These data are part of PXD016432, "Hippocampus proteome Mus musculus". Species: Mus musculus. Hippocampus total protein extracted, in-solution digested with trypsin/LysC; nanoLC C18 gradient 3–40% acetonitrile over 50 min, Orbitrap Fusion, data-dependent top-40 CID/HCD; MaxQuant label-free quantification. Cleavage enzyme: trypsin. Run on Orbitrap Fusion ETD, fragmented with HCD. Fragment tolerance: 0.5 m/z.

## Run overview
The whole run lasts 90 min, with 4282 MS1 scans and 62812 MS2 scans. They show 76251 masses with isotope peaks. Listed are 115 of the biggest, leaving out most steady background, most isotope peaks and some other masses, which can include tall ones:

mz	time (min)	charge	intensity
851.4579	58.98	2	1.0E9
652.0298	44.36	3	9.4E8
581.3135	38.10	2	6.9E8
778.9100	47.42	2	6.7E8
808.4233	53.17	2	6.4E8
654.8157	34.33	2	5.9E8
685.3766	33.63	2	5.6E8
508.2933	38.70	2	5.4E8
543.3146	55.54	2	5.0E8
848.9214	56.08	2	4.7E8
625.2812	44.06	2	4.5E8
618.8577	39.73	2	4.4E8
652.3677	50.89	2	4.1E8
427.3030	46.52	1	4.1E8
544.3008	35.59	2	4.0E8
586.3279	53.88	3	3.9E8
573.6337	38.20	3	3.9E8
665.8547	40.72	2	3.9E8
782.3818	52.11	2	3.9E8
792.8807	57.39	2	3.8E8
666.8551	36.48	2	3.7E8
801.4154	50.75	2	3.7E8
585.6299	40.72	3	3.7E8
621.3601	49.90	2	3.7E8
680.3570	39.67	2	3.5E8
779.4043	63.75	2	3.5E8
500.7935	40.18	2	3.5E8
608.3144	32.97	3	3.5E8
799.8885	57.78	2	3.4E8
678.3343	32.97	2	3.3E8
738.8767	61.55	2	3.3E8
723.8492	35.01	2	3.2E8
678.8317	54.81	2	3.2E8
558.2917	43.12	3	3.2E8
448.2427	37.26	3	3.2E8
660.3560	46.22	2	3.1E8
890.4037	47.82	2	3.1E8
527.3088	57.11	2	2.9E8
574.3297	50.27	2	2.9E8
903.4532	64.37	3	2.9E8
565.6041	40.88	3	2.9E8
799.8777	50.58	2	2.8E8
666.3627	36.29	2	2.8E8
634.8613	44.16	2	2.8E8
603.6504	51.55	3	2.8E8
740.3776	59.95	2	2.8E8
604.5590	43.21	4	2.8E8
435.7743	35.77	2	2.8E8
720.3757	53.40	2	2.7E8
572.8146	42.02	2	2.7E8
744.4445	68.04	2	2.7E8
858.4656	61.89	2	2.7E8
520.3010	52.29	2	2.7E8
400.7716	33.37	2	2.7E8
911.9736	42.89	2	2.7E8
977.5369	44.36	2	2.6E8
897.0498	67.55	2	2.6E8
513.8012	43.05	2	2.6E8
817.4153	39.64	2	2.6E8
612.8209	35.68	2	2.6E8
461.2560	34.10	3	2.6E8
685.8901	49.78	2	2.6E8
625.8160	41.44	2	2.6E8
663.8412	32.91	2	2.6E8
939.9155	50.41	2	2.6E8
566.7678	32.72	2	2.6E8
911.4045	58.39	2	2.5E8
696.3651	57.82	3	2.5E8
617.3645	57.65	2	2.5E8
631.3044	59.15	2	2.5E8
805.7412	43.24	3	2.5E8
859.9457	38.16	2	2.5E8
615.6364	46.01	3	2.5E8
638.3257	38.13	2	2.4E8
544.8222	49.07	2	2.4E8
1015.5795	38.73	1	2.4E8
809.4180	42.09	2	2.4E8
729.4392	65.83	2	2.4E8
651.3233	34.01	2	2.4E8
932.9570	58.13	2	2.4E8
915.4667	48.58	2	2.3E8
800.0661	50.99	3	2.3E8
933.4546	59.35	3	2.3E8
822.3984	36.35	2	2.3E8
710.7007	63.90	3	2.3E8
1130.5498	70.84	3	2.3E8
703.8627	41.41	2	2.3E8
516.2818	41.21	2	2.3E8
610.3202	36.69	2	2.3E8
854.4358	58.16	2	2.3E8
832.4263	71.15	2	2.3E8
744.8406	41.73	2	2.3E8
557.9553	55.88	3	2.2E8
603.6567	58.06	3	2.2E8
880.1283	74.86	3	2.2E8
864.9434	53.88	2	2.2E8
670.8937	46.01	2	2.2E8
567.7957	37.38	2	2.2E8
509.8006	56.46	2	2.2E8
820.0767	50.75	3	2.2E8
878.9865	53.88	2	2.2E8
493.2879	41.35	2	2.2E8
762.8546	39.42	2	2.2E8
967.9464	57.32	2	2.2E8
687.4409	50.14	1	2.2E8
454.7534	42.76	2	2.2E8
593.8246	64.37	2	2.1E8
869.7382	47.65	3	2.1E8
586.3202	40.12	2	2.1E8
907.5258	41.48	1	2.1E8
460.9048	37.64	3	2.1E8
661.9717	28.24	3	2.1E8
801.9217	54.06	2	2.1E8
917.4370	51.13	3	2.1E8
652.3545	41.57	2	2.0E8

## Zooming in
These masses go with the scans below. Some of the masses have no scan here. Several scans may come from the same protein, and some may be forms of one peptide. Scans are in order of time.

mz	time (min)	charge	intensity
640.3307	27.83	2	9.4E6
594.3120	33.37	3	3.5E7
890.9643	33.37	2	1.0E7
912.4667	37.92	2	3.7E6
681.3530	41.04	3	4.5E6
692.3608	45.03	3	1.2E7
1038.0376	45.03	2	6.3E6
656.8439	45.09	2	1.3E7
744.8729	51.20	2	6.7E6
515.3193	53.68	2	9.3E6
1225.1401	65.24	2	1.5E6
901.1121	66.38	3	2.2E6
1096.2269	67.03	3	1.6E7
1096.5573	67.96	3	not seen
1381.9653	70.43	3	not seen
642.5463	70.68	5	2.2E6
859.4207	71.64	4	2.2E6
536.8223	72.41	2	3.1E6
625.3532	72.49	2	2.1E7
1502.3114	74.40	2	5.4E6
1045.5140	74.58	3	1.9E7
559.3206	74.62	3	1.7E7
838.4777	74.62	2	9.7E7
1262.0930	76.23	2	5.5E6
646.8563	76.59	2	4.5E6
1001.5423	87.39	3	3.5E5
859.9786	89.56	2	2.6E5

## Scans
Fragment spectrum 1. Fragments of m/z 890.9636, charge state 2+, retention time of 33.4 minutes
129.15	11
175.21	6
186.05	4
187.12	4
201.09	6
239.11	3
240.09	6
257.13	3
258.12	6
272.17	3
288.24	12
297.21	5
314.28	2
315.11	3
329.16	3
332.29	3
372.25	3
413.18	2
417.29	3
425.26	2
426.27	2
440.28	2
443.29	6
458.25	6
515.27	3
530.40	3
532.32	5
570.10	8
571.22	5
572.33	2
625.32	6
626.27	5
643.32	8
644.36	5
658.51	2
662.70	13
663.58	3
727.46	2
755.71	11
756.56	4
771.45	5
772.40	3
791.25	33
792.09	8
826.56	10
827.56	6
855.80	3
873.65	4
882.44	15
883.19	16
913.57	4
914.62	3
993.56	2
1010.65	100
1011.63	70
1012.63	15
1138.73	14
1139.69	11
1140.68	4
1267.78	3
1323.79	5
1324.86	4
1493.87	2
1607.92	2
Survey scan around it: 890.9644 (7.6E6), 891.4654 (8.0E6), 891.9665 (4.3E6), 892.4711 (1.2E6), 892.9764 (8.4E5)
Proposed peptide: AEAGEGQKPSPAQLELR
Conf.: secure, 99%
Could also be: none
Explained peaks: y1 175.21 | y2 288.24 | y3 417.29 | y4 530.40 | y5 658.51 | y7 826.56 | y8 913.57 | y9 1010.65 | y10 1138.73 | y10++ 570.10 | y12 1323.79 | y12++ 662.70 | y14++ 755.71 | y15++ 791.25 | b2 201.09 | b3 272.17 | b4 329.16 | b5 458.25 | b6 515.27 | b7 643.32 | b8 771.45 | b15 1493.87 | y9-NH3 993.56 | b5-H2O 440.28 | b7-H2O 625.32 | b8 iso1 772.40 | y7 iso1 827.56 | y8 iso1 914.62 | y9 iso1 1011.63 | y10 iso1 1139.69 | y12 iso1 1324.86

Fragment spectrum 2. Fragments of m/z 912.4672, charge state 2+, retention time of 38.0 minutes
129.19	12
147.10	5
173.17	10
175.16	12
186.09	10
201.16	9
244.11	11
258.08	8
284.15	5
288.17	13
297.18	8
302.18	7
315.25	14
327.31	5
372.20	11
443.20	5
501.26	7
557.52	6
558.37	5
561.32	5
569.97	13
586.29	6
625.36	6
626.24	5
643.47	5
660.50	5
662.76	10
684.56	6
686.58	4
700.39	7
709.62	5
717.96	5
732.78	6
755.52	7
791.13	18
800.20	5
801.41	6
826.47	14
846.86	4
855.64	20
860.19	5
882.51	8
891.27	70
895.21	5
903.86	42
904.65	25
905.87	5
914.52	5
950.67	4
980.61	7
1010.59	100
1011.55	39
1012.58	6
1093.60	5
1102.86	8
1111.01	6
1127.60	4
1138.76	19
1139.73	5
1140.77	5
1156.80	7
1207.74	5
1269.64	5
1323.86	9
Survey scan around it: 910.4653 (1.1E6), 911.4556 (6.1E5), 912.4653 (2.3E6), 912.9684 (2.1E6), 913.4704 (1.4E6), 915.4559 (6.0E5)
Compared with scan 1, the neutral mass is about 43.01 Da heavier. The peaks in common include scan 1's y7, y9, y10, y10++, y12, y12++, y14++ and y15++. Moved by the same mass: scan 1's b2 to 244.11, b3 to 315.25, b4 to 372.20, b5 to 501.26.
Proposed peptide: [Carbamyl]-AEAGEGQKPSPAQLELR
Conf.: probable, 85%
Could also be: none
Explained peaks: y1 175.16 | y2 288.17 | y7 826.47 | y9 1010.59 | y10 1138.76 | y10++ 569.97 | y12 1323.86 | y12++ 662.76 | y14++ 755.52 | y15++ 791.13 | y16++ 855.64 | b2 244.11 | b3 315.25 | b4 372.20 | b5 501.26 | b3-H2O 297.18 | b10-H2O 980.61 | precursor-H2O++ 903.86 | y9 iso1 1011.55 | y10 iso1 1139.73

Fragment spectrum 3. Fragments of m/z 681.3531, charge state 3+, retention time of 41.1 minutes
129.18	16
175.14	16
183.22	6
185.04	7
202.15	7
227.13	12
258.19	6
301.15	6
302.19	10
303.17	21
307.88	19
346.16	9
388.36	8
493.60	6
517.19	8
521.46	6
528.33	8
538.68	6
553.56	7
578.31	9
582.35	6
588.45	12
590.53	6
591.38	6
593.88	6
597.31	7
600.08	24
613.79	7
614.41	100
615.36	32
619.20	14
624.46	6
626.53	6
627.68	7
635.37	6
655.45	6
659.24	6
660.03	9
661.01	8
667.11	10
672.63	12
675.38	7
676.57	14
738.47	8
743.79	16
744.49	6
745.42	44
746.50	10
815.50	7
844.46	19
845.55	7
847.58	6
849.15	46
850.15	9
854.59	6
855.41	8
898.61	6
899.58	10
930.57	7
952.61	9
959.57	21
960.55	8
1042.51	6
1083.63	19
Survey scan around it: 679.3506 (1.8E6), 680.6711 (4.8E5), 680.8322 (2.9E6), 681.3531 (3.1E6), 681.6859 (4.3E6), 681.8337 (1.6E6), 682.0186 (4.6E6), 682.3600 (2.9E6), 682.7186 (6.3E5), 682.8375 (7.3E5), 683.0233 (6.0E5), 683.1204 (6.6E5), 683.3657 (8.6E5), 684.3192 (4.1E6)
Proposed peptide: [Carbamyl]-SNTPIKVDGKDVMPEVNR
Conf.: favoured, 75%
Could also be: none
Explained peaks: y1 175.14 | y3 388.36 | y4 517.19 | y5 614.41 | y5++ 307.88 | y6 745.42 | y7 844.46 | y8 959.57 | y13++ 743.79 | y15++ 849.15 | y16++ 899.58 | b3 346.16 | b8 898.61 | b10 1083.63 | y5-NH3 597.31 | b2-H2O 227.13 | b11++ or y16+++ 600.08 | y5 iso1 615.36 | y6 iso1 746.50 | y7 iso1 845.55 | y8 iso1 960.55

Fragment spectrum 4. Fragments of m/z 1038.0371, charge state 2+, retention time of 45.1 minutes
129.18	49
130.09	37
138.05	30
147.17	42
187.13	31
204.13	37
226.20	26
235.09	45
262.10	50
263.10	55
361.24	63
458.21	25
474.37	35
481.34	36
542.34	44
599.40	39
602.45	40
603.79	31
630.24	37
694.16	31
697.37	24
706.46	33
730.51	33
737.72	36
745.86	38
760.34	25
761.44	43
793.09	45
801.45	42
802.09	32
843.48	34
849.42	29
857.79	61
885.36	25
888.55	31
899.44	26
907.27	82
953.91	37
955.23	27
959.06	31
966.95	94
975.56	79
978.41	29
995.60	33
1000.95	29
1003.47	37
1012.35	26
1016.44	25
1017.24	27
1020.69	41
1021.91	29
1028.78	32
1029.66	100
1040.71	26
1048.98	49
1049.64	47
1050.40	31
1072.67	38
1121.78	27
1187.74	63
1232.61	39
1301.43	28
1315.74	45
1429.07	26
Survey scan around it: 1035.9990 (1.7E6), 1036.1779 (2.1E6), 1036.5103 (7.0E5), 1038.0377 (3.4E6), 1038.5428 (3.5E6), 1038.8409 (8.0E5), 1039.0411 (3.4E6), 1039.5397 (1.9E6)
Proposed peptide: MMVGNNLKDTQLQQIVDK
Conf.: secure, 99%
Could also be: none
Explained peaks: y1 147.17 | y2 262.10 | y3 361.24 | y4 474.37 | y5 602.45 | y6 730.51 | y7 843.48 | y9 1072.67 | y10 1187.74 | y11 1315.74 | y16++ 907.27 | b2 263.10 | b7 760.34 | b8 888.55 | b9 1003.47 | b11 1232.61 | b14++ 801.45 | y1-H2O 129.18 | b6-NH3 630.24 | a2 235.09 | precursor-H2O++ 1028.78

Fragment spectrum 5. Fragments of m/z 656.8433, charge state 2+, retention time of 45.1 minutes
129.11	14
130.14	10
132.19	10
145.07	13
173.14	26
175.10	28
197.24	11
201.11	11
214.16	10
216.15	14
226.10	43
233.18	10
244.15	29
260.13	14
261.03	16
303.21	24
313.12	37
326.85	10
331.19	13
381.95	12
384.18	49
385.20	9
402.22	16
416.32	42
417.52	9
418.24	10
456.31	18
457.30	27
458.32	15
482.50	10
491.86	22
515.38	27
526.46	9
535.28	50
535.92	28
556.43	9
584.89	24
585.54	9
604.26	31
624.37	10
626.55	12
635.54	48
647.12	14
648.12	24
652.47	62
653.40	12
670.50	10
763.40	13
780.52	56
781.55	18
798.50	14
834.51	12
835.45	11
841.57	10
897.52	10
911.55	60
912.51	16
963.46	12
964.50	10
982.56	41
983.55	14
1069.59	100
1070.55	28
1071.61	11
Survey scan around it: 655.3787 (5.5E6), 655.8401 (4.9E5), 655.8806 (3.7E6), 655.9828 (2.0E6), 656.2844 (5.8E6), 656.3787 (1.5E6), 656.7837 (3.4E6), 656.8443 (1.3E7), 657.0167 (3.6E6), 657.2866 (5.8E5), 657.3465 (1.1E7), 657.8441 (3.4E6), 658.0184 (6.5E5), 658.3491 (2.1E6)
Proposed peptide: [Carbamyl]-TVSAMQHVLQR
Conf.: probable, 90%
Could also be: none
Explained peaks: y1 175.10 | y3 416.32 | y4 515.38 | y5 652.47 | y5++ 326.85 | y6 780.52 | y7 911.55 | y7++ 456.31 | y8 982.56 | y8++ 491.86 | y9 1069.59 | y9++ 535.28 | y10++ 584.89 | b1 145.07 | b2 244.15 | b3 331.19 | b4 402.22 | b7 798.50 | b8 897.52 | b2-H2O 226.10 | b3-H2O 313.12 | b4-H2O 384.18 | a2 216.15 | y2 or a3 303.21 | precursor-H2O++ 648.12 | b4-H2O iso1 385.20 | y3 iso1 417.52 | y5 iso1 653.40 | y6 iso1 781.55 | y7 iso1 912.51 | y8 iso1 983.55 | y9 iso1 1070.55

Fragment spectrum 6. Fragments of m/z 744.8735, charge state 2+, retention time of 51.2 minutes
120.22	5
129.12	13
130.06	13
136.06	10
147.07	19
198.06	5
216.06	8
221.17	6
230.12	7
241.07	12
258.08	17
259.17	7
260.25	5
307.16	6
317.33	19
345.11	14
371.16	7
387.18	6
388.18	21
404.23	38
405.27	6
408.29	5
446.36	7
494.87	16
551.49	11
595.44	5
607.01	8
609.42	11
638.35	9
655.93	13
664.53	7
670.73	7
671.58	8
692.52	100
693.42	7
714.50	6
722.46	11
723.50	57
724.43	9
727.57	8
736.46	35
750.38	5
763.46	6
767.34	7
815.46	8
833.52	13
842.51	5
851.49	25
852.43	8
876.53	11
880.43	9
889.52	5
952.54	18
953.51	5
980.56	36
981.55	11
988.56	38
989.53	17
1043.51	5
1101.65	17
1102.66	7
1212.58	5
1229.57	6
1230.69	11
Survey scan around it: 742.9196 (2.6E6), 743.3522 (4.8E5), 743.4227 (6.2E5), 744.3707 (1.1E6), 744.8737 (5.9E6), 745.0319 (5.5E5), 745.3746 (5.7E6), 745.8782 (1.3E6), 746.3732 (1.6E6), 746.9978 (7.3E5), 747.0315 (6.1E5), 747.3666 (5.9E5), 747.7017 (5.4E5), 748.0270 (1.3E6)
Proposed peptide: [Carbamyl]-SQELHELYEGLK
Conf.: favoured, 80%
Could also be: none
Explained peaks: y1 147.07 | y2 260.25 | y3 317.33 | y4 446.36 | y5 609.42 | y6 722.46 | y7 851.49 | y8 988.56 | y8++ 494.87 | y9 1101.65 | y9++ 551.49 | y10 1230.69 | b2 259.17 | b3 388.18 | b5 638.35 | b6 767.34 | b7 880.43 | b8 1043.51 | b10 1229.57 | y1-H2O 129.12 | y7-H2O 833.52 | b2-H2O 241.07 | b3-NH3 371.16 | b6-NH3 750.38 | Y immonium 136.06 | y7 iso1 852.43 | y8 iso1 989.53 | y9 iso1 1102.66

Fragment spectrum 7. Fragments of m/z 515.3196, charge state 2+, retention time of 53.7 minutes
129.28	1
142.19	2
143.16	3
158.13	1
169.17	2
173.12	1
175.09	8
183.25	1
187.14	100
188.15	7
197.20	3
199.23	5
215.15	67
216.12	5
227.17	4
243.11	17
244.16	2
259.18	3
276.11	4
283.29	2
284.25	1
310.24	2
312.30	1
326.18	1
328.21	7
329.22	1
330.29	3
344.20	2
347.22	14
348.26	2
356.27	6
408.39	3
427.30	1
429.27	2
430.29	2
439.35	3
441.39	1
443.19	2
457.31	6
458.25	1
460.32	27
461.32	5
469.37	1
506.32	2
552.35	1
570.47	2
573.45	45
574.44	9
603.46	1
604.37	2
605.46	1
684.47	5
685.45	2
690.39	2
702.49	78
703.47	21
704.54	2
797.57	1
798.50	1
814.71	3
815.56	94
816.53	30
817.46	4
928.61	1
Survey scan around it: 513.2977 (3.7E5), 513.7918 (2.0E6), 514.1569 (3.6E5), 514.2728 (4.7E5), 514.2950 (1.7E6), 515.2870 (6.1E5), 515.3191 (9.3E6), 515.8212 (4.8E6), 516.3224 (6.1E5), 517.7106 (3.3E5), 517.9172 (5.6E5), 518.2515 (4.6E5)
Proposed peptide: TLIEILATR
Conf.: secure, 99%
Could also be: none
Explained peaks: y1 175.09 | y2 276.11 | y3 347.22 | y4 460.32 | y5 573.45 | y6 702.49 | y7 815.56 | y7++ 408.39 | b2 215.15 | b3 328.21 | b4 457.31 | y2-NH3 259.18 | y3-NH3 330.29 | y4-NH3 443.19 | y6-H2O 684.47 | b2-H2O 197.20 | b4-H2O 439.35 | a2 187.14 | b4 iso1 458.25 | y4 iso1 461.32 | y5 iso1 574.44 | y6 iso1 703.47 | y7 iso1 816.53

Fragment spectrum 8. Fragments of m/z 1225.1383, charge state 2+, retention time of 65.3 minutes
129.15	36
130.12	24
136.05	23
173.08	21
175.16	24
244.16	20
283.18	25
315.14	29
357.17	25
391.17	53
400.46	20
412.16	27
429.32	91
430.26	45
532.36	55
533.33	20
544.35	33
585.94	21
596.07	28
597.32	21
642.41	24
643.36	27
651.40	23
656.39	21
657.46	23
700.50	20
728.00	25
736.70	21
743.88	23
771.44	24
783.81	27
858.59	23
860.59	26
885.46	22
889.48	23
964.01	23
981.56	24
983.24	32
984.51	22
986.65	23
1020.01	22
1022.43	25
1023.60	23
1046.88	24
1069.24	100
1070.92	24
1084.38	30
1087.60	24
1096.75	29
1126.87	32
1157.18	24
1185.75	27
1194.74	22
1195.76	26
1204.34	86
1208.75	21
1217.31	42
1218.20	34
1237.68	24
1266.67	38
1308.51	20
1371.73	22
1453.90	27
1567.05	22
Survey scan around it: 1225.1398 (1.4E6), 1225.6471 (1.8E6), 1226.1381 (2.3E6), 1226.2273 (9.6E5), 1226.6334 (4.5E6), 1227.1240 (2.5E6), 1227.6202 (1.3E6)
Proposed peptide: [Carbamyl]-YALNHPDTVEGLVLINIDPNAK
Conf.: outside chance, 35%
Could also be: none
Explained peaks: y4 429.32 | y5 544.35 | y6 657.46 | y7 771.44 | y10 1096.75 | y12 1266.67 | b3 391.17 | b5 642.41 | y1-H2O 129.15 | y3-NH3 315.14 | Y immonium 136.05

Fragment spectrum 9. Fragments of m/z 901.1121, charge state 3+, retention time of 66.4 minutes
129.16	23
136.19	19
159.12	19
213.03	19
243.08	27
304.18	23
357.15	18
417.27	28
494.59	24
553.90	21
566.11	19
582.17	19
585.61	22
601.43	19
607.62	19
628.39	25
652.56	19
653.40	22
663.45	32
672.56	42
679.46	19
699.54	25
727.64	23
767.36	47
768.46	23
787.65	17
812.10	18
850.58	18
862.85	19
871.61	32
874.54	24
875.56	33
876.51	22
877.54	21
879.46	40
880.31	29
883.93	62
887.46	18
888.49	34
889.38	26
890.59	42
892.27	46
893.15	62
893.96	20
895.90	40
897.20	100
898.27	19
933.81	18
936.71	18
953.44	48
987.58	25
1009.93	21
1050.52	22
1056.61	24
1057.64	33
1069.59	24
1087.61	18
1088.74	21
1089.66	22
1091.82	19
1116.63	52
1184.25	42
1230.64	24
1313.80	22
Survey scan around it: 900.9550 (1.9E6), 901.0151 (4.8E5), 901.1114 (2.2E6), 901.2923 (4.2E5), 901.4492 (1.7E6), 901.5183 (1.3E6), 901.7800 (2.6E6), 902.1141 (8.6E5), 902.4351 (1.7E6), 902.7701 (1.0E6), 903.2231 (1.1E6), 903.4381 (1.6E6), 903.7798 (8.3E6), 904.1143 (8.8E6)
Proposed peptide: none found

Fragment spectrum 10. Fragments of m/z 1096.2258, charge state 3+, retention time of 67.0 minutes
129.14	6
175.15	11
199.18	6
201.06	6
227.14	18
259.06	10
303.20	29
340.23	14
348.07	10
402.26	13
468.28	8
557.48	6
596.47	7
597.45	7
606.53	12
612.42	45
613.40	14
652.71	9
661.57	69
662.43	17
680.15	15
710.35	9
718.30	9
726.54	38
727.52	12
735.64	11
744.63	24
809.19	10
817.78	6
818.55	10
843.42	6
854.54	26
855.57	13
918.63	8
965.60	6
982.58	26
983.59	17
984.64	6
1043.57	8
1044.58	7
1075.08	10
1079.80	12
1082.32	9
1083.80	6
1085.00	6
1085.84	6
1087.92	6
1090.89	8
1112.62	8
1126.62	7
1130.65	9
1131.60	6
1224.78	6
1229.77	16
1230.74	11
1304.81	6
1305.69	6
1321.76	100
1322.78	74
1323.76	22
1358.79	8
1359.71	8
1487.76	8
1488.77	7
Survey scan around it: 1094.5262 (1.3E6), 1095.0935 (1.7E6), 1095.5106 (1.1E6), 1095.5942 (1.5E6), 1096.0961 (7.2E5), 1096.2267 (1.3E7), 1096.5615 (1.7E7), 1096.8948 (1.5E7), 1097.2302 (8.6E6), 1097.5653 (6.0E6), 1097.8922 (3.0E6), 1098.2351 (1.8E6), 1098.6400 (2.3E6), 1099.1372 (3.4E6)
Proposed peptide: KLDLDNSGSLSVEEFMSLPELQQNPLVQR
Conf.: secure, 99%
Could also be: none
Explained peaks: y1 175.15 | y2 303.20 | y3 402.26 | y5 612.42 | y6 726.54 | y7 854.54 | y8 982.58 | y10 1224.78 | y11 1321.76 | y11++ 661.57 | b8 843.42 | b10 1043.57 | b11 1130.65 | b12 1229.77 | b13 1358.79 | b13++ 680.15 | b14 1487.76 | b14++ 744.63 | y11-NH3 1304.81 | b3-NH3 340.23 | b11-H2O 1112.62 | b14-H2O++ 735.64 | b15-H2O++ 809.19 | y5 iso1 613.40 | y6 iso1 727.52 | y7 iso1 855.57 | b10 iso1 1044.58 | b11 iso1 1131.60 | b12 iso1 1230.74 | y11-NH3 iso1 1305.69 | y11 iso1 1322.78 | b13 iso1 1359.71 | b14 iso1 1488.77

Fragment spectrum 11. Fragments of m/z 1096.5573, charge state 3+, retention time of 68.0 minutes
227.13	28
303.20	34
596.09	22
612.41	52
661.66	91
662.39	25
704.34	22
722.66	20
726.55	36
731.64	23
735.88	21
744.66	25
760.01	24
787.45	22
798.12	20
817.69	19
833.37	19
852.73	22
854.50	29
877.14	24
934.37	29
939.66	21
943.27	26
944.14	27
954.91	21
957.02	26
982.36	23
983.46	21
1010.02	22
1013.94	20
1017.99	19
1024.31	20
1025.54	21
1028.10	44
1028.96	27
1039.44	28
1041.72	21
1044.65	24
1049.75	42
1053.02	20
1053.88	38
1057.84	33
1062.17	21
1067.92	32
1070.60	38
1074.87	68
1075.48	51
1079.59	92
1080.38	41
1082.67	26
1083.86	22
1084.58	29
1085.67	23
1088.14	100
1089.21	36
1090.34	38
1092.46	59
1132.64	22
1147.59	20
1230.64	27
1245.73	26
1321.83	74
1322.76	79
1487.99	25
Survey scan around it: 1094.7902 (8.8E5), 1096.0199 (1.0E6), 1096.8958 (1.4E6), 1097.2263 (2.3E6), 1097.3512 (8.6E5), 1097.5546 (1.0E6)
Proposed peptide: KLDLDNSGSLSVEEFMSLPELQ[Deamidated]QNPLVQR
Conf.: outside chance, 35%
Could also be: KLDLDN[Deamidated]SGSLSVEEFMSLPELQQNPLVQR, outside chance, 25%; KLDLDNSGSLSVEEFMSLPELQQNPLVQR as its M+1 isotope, outside chance, 15%
Explained peaks for the first candidate: y2 303.20 | y5 612.41 | y6 726.55 | y7 854.50 | y11 1322.76 | y18++ 1079.59 | b14++ 744.66 | b10-H2O 1025.54

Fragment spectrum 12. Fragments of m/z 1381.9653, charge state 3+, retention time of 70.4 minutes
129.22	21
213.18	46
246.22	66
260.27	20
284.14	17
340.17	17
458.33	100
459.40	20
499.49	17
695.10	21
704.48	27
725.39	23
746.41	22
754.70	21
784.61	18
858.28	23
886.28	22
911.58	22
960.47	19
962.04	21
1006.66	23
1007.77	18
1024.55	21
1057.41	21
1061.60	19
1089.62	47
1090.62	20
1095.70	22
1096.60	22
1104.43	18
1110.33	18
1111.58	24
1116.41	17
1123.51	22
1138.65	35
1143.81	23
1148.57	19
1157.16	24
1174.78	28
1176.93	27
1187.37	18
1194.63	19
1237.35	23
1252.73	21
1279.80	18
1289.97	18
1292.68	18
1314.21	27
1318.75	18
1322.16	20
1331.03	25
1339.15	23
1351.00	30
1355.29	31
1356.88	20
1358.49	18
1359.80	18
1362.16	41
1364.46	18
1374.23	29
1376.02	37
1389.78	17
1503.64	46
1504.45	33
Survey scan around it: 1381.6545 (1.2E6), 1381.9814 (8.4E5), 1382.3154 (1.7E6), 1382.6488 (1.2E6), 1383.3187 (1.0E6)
Proposed peptide: unidentified

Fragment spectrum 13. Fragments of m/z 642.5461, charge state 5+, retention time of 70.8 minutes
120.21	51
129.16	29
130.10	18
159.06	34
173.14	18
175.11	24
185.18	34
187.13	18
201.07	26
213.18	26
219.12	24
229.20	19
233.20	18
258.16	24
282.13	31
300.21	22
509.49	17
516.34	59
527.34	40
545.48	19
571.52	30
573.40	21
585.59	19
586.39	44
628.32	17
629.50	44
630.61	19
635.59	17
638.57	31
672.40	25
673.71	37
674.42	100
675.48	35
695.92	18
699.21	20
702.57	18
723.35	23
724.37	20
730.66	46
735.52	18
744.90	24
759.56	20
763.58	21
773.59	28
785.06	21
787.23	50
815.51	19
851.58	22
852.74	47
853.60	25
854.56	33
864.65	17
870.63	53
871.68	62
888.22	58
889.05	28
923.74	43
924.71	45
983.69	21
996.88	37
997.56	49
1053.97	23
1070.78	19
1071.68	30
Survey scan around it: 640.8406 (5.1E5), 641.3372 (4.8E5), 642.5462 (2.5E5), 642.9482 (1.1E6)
Proposed peptide: KVEAVFVGTGDLFAAMLLAWTHKHPDNLK
Conf.: secure, 99%
Could also be: none
Explained peaks: y5 586.39 | y6 723.35 | y7 851.58 | y9++ 545.48 | y10++ 638.57 | y12++ 730.66 | y14++ 852.74 | y15++ 888.22 | y16++ 923.74 | y17++ 996.88 | y18++ 1053.97 | b5 527.34 | b6 674.42 | b7 773.59 | y1-H2O 129.16 | y9-H2O 1071.68 | y13++ or b22+++ 787.23 | F immonium 120.21 | W immonium 159.06 | b6 iso1 675.48

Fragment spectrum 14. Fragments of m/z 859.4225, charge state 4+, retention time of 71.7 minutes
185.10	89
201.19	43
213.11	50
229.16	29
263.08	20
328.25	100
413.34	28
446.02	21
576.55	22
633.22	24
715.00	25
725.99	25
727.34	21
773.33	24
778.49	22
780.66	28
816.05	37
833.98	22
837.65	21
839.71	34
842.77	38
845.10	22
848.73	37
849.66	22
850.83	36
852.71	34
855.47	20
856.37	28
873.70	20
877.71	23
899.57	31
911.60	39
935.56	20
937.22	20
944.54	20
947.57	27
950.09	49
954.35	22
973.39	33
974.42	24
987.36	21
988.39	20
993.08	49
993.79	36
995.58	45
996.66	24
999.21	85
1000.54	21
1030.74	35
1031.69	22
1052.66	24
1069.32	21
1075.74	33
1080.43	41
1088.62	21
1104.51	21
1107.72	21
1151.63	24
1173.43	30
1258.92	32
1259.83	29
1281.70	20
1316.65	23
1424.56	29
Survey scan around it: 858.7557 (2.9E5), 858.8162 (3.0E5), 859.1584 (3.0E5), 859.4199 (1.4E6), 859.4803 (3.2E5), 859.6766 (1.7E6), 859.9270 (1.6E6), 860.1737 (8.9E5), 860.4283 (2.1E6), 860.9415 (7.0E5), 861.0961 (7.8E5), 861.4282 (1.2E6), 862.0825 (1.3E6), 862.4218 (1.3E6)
Proposed peptide: VIDIFDTDGNGEVDFKEFIEGVSQFSVKGDK
Conf.: secure, 99%
Could also be: none
Explained peaks: y6 633.22 | y7 780.66 | y9 995.58 | y11 1151.63 | y11++ 576.55 | y16++ 899.57 | y17++ 973.39 | y18++ 1030.74 | y19++ 1080.43 | y21++ 1173.43 | y23++ 1258.92 | y23+++ 839.71 | y25+++ 911.60 | y26++ 1424.56 | y26+++ 950.09 | y27+++ 999.21 | b2 213.11 | b3 328.25 | a2 185.10 | a4 413.34 | y9 iso1 996.66

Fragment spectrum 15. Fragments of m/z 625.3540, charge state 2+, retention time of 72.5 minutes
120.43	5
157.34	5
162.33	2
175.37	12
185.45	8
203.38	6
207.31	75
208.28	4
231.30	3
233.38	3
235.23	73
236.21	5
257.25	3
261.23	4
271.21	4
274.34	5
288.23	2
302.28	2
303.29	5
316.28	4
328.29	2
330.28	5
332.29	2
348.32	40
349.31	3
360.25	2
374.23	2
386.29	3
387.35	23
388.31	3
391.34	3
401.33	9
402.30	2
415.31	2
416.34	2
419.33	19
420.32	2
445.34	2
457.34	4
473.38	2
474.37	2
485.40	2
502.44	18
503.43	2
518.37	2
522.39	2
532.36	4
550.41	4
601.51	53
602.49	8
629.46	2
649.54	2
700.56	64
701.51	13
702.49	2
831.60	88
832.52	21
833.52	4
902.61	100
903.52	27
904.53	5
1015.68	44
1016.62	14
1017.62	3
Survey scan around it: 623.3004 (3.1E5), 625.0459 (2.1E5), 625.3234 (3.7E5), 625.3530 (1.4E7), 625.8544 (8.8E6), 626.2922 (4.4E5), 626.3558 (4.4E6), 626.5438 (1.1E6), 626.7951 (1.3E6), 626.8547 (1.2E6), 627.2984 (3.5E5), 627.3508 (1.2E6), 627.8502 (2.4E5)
Proposed peptide: SFLAMVVDIVR
Conf.: secure, 99%
Could also be: none
Explained peaks: y1 175.37 | y2 274.34 | y3 387.35 | y4 502.44 | y5 601.51 | y6 700.56 | y7 831.60 | y8 902.61 | y9 1015.68 | b2 235.23 | b3 348.32 | b4 419.33 | b5 550.41 | y2-NH3 257.25 | b3-H2O 330.28 | b4-H2O 401.33 | b5-H2O 532.36 | a2 207.31 | a4 391.34 | y3 iso1 388.31 | b4-H2O iso1 402.30 | b4 iso1 420.32 | y4 iso1 503.43 | y5 iso1 602.49 | y6 iso1 701.51 | y7 iso1 832.52 | y8 iso1 903.52 | y9 iso1 1016.62

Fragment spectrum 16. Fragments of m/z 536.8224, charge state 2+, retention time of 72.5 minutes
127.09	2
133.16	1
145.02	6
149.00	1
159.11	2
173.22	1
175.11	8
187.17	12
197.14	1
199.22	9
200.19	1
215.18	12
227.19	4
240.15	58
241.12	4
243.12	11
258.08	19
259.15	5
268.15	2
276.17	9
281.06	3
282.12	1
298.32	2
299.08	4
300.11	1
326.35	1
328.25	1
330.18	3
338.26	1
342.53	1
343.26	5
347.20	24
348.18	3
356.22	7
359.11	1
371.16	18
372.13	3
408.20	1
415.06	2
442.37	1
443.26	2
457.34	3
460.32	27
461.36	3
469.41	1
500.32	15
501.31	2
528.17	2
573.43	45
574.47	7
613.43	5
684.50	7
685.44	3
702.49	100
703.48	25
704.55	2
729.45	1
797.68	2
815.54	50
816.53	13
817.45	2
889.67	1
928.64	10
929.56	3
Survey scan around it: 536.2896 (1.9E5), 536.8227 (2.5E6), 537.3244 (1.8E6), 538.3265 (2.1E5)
Compared with scan 7, this peptide measures about 43.01 Da heavier. Recurring here: that scan's y1, y2, y3, y4, y5, y6 and y7. Moved by the same mass: that scan's b2 to 258.08, b3 to 371.16, b4 to 500.32.
Proposed peptide: [Carbamyl]-TLIEILATR
Conf.: probable, 90%
Could also be: none
Explained peaks: y1 175.11 | y2 276.17 | y3 347.20 | y4 460.32 | y5 573.43 | y6 702.49 | y7 815.54 | y8 928.64 | b1 145.02 | b2 258.08 | b3 371.16 | b4 500.32 | b5 613.43 | y3-NH3 330.18 | y6-H2O 684.50 | b2-H2O 240.15 | a3 343.26 | b3 iso1 372.13 | y4 iso1 461.36 | b4 iso1 501.31 | y5 iso1 574.47 | y6 iso1 703.48 | y7 iso1 816.53 | y8 iso1 929.56

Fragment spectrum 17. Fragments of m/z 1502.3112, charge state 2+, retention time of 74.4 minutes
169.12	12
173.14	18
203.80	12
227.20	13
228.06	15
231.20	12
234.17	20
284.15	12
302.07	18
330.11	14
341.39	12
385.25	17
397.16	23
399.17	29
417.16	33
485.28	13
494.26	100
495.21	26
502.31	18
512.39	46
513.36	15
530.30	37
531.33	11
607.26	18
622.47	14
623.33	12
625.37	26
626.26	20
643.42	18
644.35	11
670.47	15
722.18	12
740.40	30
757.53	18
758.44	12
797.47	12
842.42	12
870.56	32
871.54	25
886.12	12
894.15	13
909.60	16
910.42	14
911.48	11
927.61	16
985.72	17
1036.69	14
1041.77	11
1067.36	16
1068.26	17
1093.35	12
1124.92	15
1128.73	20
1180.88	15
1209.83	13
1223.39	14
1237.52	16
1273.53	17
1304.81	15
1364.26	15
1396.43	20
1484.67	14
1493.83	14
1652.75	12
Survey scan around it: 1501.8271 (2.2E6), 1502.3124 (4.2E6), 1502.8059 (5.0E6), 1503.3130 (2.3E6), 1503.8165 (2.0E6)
Proposed peptide: SITDIINIGIGGSDLGPLMVTEALKPYSK as its M+1 isotope
Conf.: favoured, 65%
Could also be: SITDIIN[Deamidated]IGIGGSDLGPLMVTEALKPYSK, outside chance, 25%
The 1 Da shift has two readings: isotope or deamidation.
Explained peaks for the first candidate: y2 234.17 | y3 397.16 | y4 494.26 | y5 622.47 | y9 1036.69 | y21++ 1067.36 | y23++ 1180.88 | b3 302.07 | b4 417.16 | b5 530.30 | b6 643.42 | b7 757.53 | b8 870.56 | b9 927.61 | b3-H2O 284.15 | b4-H2O 399.17 | b5-H2O 512.39 | b6-H2O 625.37 | b7-NH3 740.40 | b9-H2O 909.60 | a2 173.14 | a5 502.31 | a8 842.42 | y4 iso1 495.21 | b5-H2O iso1 513.36 | b5 iso1 531.33 | b7 iso1 758.44

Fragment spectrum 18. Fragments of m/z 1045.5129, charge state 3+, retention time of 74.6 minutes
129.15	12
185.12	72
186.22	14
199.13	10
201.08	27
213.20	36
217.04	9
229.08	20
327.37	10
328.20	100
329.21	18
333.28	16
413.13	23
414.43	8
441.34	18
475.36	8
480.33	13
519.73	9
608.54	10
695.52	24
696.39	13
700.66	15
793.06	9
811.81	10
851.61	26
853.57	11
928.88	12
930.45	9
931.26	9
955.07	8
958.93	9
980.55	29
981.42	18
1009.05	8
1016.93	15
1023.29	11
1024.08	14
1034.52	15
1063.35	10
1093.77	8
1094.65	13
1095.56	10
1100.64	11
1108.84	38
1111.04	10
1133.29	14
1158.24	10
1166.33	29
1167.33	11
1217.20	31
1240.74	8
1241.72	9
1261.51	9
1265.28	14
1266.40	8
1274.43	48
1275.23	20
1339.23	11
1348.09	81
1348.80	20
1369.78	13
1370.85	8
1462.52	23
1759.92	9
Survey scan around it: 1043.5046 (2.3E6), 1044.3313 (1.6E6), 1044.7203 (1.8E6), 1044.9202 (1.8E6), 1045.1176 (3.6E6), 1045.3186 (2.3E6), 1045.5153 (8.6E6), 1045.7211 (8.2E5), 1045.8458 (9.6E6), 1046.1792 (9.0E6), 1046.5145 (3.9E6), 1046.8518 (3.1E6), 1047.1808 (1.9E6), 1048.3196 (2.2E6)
Against scan 14, the neutral mass is about 300.14 Da lighter. The peaks in common include that scan's b2 and b3. Shifted by that mass, divided by the ion's charge: scan 14's y6 to 333.28 (y3 here), y7 to 480.33 (y4 here), y9 to 695.52 (y6 here), y11 to 851.61 (y8 here), y21++ to 1023.29 (y18++ here).
Proposed peptide: VIDIFDTDGNGEVDFKEFIEGVSQFSVK
Conf.: secure, 99%
Could also be: none
Explained peaks: y3 333.28 | y4 480.33 | y5 608.54 | y6 695.52 | y8 851.61 | y9 980.55 | y10 1093.77 | y11 1240.74 | y12 1369.78 | y15 1759.92 | y18++ 1023.29 | y20++ 1108.84 | y21++ 1166.33 | y22+++ 811.81 | y23++ 1274.43 | y24++ 1348.09 | b2 213.20 | b3 328.20 | b4 441.34 | y1-H2O 129.15 | y23-H2O++ 1265.28 | a2 185.12 | y6 iso1 696.39 | y9 iso1 981.42 | y12 iso1 1370.85

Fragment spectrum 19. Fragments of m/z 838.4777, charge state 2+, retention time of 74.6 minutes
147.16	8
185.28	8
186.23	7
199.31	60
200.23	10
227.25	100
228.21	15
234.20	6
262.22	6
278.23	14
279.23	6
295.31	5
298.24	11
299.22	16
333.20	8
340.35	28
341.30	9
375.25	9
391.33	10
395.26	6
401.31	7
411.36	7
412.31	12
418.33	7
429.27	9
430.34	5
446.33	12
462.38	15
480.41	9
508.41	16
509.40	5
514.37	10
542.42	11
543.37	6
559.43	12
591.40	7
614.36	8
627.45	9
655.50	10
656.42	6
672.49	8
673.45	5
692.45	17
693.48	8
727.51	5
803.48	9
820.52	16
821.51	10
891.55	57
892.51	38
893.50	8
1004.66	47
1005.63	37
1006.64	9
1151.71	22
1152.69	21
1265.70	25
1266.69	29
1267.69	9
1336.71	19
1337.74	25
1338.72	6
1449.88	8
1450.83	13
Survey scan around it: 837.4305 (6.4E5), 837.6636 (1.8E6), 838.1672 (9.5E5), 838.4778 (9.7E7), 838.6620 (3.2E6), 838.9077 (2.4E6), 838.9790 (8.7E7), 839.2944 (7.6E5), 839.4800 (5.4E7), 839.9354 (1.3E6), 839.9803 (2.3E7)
Proposed peptide: ILLANFLAQTEALMK
Conf.: secure, 99%
Could also be: none
Explained peaks: y1 147.16 | y2 278.23 | y3 391.33 | y4 462.38 | y5 591.40 | y6 692.45 | y7 820.52 | y8 891.55 | y8++ 446.33 | y9 1004.66 | y10 1151.71 | y11 1265.70 | y12 1336.71 | y13 1449.88 | b2 227.25 | b3 340.35 | b4 411.36 | b6 672.49 | y7-NH3 803.48 | b5-NH3 508.41 | b6-NH3 655.50 | a2 199.31 | b5-NH3 iso1 509.40 | y6 iso1 693.48 | y7 iso1 821.51 | y8 iso1 892.51 | y9 iso1 1005.63

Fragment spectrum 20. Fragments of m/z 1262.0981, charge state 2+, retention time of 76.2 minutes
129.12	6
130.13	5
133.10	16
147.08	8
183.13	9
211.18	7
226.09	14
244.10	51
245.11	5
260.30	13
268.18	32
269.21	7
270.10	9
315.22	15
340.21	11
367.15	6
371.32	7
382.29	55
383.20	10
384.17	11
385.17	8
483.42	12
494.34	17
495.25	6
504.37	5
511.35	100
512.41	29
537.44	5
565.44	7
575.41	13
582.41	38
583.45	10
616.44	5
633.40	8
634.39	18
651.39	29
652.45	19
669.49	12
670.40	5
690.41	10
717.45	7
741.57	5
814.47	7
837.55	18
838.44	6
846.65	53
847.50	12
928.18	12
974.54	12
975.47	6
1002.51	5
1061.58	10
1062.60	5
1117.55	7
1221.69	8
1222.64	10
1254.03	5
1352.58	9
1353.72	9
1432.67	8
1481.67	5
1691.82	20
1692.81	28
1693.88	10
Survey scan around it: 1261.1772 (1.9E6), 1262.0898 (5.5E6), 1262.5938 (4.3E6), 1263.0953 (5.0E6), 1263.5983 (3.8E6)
Proposed peptide: [Myristoyl]-GNEASYPLEMC[Carbamidomethyl]SHFDADEIK
Conf.: probable, 90%
Could also be: none
Explained peaks: y1 147.08 | y2 260.30 | y4 504.37 | y5 575.41 | y6 690.41 | y7 837.55 | y8 974.54 | y9 1061.58 | y10 1221.69 | y11 1352.58 | y12 1481.67 | y12++ 741.57 | y14 1691.82 | y14++ 846.65 | y15++ 928.18 | b1 268.18 | b2 382.29 | b3 511.35 | b4 582.41 | b5 669.49 | y1-H2O 129.12 | y3-H2O 371.32 | b3-NH3 494.34 | b4-NH3 565.44 | b5-H2O 651.39 | b6-H2O 814.47 | a3 483.42 | b2 iso1 383.20 | b3-NH3 iso1 495.25 | b3 iso1 512.41 | b4 iso1 583.45 | b5 iso1 670.40 | y7 iso1 838.44 | y8 iso1 975.47 | y9 iso1 1062.60 | y11 iso1 1353.72

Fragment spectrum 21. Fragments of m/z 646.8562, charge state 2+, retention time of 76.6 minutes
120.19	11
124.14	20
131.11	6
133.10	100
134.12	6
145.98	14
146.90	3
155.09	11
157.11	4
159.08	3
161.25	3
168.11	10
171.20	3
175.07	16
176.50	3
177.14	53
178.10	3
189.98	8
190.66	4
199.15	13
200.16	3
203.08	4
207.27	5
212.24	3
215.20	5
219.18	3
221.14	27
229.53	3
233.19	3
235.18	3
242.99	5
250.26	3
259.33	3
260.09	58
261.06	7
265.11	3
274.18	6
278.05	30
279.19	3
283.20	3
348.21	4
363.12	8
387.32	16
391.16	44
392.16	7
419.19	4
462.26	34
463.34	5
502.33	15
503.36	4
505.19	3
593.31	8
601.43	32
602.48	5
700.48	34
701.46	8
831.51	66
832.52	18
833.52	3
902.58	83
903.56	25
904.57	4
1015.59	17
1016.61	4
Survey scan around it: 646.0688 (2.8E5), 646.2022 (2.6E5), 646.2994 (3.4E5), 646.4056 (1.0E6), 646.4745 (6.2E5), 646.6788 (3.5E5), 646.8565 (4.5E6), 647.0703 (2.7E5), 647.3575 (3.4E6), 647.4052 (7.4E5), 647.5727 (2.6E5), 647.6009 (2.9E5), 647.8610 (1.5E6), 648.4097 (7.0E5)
Compared with scan 15, this peptide measures about 43.00 Da heavier. The peaks in common include that scan's y2, y3, y4, y5, y6, y7, y8 and y9. Moved by the same mass: that scan's b2 to 278.05, b3 to 391.16, b4 to 462.26, b5 to 593.31.
Proposed peptide: [Carbamyl]-SFLAMVVDIVR
Conf.: probable, 90%
Could also be: none
Explained peaks: y1 175.07 | y2 274.18 | y3 387.32 | y4 502.33 | y5 601.43 | y6 700.48 | y7 831.51 | y8 902.58 | y9 1015.59 | b1 131.11 | b2 278.05 | b3 391.16 | b4 462.26 | b5 593.31 | y1-H2O 157.11 | b2-H2O 260.09 | a2 250.26 | F immonium 120.19 | b3 iso1 392.16 | b4 iso1 463.34 | y4 iso1 503.36 | y5 iso1 602.48 | y6 iso1 701.46 | y7 iso1 832.52 | y8 iso1 903.56 | y9 iso1 1016.61

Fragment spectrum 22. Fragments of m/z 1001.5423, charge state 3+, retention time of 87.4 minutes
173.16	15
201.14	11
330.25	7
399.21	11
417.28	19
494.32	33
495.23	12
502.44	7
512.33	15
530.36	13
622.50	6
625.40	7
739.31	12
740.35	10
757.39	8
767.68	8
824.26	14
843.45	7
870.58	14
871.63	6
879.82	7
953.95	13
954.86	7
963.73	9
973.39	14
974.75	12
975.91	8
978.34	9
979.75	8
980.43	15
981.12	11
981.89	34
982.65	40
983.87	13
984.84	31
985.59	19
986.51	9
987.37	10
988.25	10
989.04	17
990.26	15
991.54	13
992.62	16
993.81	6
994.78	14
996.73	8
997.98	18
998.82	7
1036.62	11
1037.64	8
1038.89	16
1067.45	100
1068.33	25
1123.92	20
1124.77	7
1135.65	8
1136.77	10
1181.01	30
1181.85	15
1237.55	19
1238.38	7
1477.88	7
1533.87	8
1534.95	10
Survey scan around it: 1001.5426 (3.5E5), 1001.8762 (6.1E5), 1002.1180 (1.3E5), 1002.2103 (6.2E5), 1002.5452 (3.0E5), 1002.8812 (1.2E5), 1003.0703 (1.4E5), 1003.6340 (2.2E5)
Proposed peptide: SITDIINIGIGGSDLGPLMVTEALKPYSK
Conf.: secure, 99%
Could also be: none
Explained peaks: y4 494.32 | y5 622.50 | y9 1036.62 | y10 1135.65 | y14 1533.87 | y14++ 767.68 | y15++ 824.26 | y18++ 953.95 | y19++ 981.89 | y20++ 1038.89 | y21++ 1067.45 | y22++ 1123.92 | y23++ 1181.01 | y24++ 1237.55 | b2 201.14 | b4 417.28 | b5 530.36 | b7 757.39 | b8 870.58 | b4-H2O 399.21 | b6-H2O 625.40 | b12-H2O 1136.77 | a2 173.16 | a5 502.44 | b5-H2O or y14+++ 512.33 | y13++ or b7-H2O 739.31 | y4 iso1 495.23 | b8 iso1 871.63 | y9 iso1 1037.64

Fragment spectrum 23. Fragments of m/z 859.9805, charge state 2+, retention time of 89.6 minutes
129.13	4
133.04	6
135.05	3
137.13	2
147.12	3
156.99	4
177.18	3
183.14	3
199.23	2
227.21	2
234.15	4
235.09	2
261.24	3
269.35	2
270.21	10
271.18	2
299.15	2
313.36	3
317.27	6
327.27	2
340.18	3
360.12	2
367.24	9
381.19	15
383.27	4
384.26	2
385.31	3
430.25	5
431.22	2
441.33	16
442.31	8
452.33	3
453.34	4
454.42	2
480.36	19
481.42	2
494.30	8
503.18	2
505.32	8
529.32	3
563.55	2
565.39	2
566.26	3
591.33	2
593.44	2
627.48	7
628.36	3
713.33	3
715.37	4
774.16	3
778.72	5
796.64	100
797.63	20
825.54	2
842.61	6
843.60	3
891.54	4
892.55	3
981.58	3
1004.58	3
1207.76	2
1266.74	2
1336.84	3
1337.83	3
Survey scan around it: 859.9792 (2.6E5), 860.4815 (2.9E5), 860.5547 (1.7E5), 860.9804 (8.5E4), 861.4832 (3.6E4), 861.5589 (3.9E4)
Proposed peptide: [Carbamyl]-ILLANFLAQTEALMK
Conf.: uncertain, 40%
Could also be: none
Explained peaks: y1 147.12 | y5 591.33 | y8 891.54 | y9 1004.58 | y12 1336.84 | b1 156.99 | b2 270.21 | b3 383.27 | b6 715.37 | y2-NH3 261.24 | y8 iso1 892.55 | y12 iso1 1337.83

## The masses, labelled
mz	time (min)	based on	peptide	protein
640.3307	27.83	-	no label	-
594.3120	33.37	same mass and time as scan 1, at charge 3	AEAGEGQKPSPAQLELR	Pdxk
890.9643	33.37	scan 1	AEAGEGQKPSPAQLELR	Pdxk
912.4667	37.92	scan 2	[Carbamyl]-AEAGEGQKPSPAQLELR	Pdxk
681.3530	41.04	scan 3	[Carbamyl]-SNTPIKVDGKDVMPEVNR (uncertain)	Gpi, if the peptide is right
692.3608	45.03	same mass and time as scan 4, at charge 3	MMVGNNLKDTQLQQIVDK	Ppp3r1
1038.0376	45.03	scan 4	MMVGNNLKDTQLQQIVDK	Ppp3r1
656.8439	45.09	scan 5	[Carbamyl]-TVSAMQHVLQR	Pdxk
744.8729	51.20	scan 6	[Carbamyl]-SQELHELYEGLK (uncertain)	Pdxk, if the peptide is right
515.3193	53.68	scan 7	TLIEILATR	Anxa6
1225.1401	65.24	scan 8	[Carbamyl]-YALNHPDTVEGLVLINIDPNAK (only a guess)	Ndrg2, if the peptide is right
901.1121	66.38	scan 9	no label	-
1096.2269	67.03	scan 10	KLDLDNSGSLSVEEFMSLPELQQNPLVQR	Ppp3r1
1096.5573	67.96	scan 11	KLDLDNSGSLSVEEFMSLPELQ[Deamidated]QNPLVQR (only a guess)	Ppp3r1, if the peptide is right
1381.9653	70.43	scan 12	no label	-
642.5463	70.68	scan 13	KVEAVFVGTGDLFAAMLLAWTHKHPDNLK	Pdxk
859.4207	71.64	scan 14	VIDIFDTDGNGEVDFKEFIEGVSQFSVKGDK	Ppp3r1
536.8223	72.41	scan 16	[Carbamyl]-TLIEILATR	Anxa6
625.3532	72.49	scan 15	SFLAMVVDIVR	Pdxk
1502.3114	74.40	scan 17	SITDIINIGIGGSDLGPLMVTEALKPYSK as its M+1 isotope (uncertain)	Gpi
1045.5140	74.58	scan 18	VIDIFDTDGNGEVDFKEFIEGVSQFSVK	Ppp3r1
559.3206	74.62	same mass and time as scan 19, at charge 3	ILLANFLAQTEALMK	Gpi
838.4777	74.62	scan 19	ILLANFLAQTEALMK	Gpi
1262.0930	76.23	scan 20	[Myristoyl]-GNEASYPLEMC[Carbamidomethyl]SHFDADEIK	Ppp3r1
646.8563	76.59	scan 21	[Carbamyl]-SFLAMVVDIVR	Pdxk
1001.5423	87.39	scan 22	SITDIINIGIGGSDLGPLMVTEALKPYSK	Gpi
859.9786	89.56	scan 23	[Carbamyl]-ILLANFLAQTEALMK (only a guess)	Gpi, if the peptide is right

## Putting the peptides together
- Scans 1, 2, 5, 13, 15 and 21: 4 peptides of Pyridoxal kinase (Pdxk, Q8K183). These scans cover residues 89-99, 225-253, 259-269 and 276-292 of its 312 residues. Scan 6 may belong here too.
- Scans 4, 10, 14, 18 and 20: 5 peptides of Calcineurin subunit B type 1 (Ppp3r1, Q63810). These scans cover residues 2-21, 29-88 and 118-135 of its 170 residues. Scan 11 may belong here too.
- Scans 17, 19 and 22: 2 peptides of Glucose-6-phosphate isomerase (Gpi, P06745). These scans cover residues 148-176 and 424-438 of its 558 residues. Scans 3 and 23 may belong here too.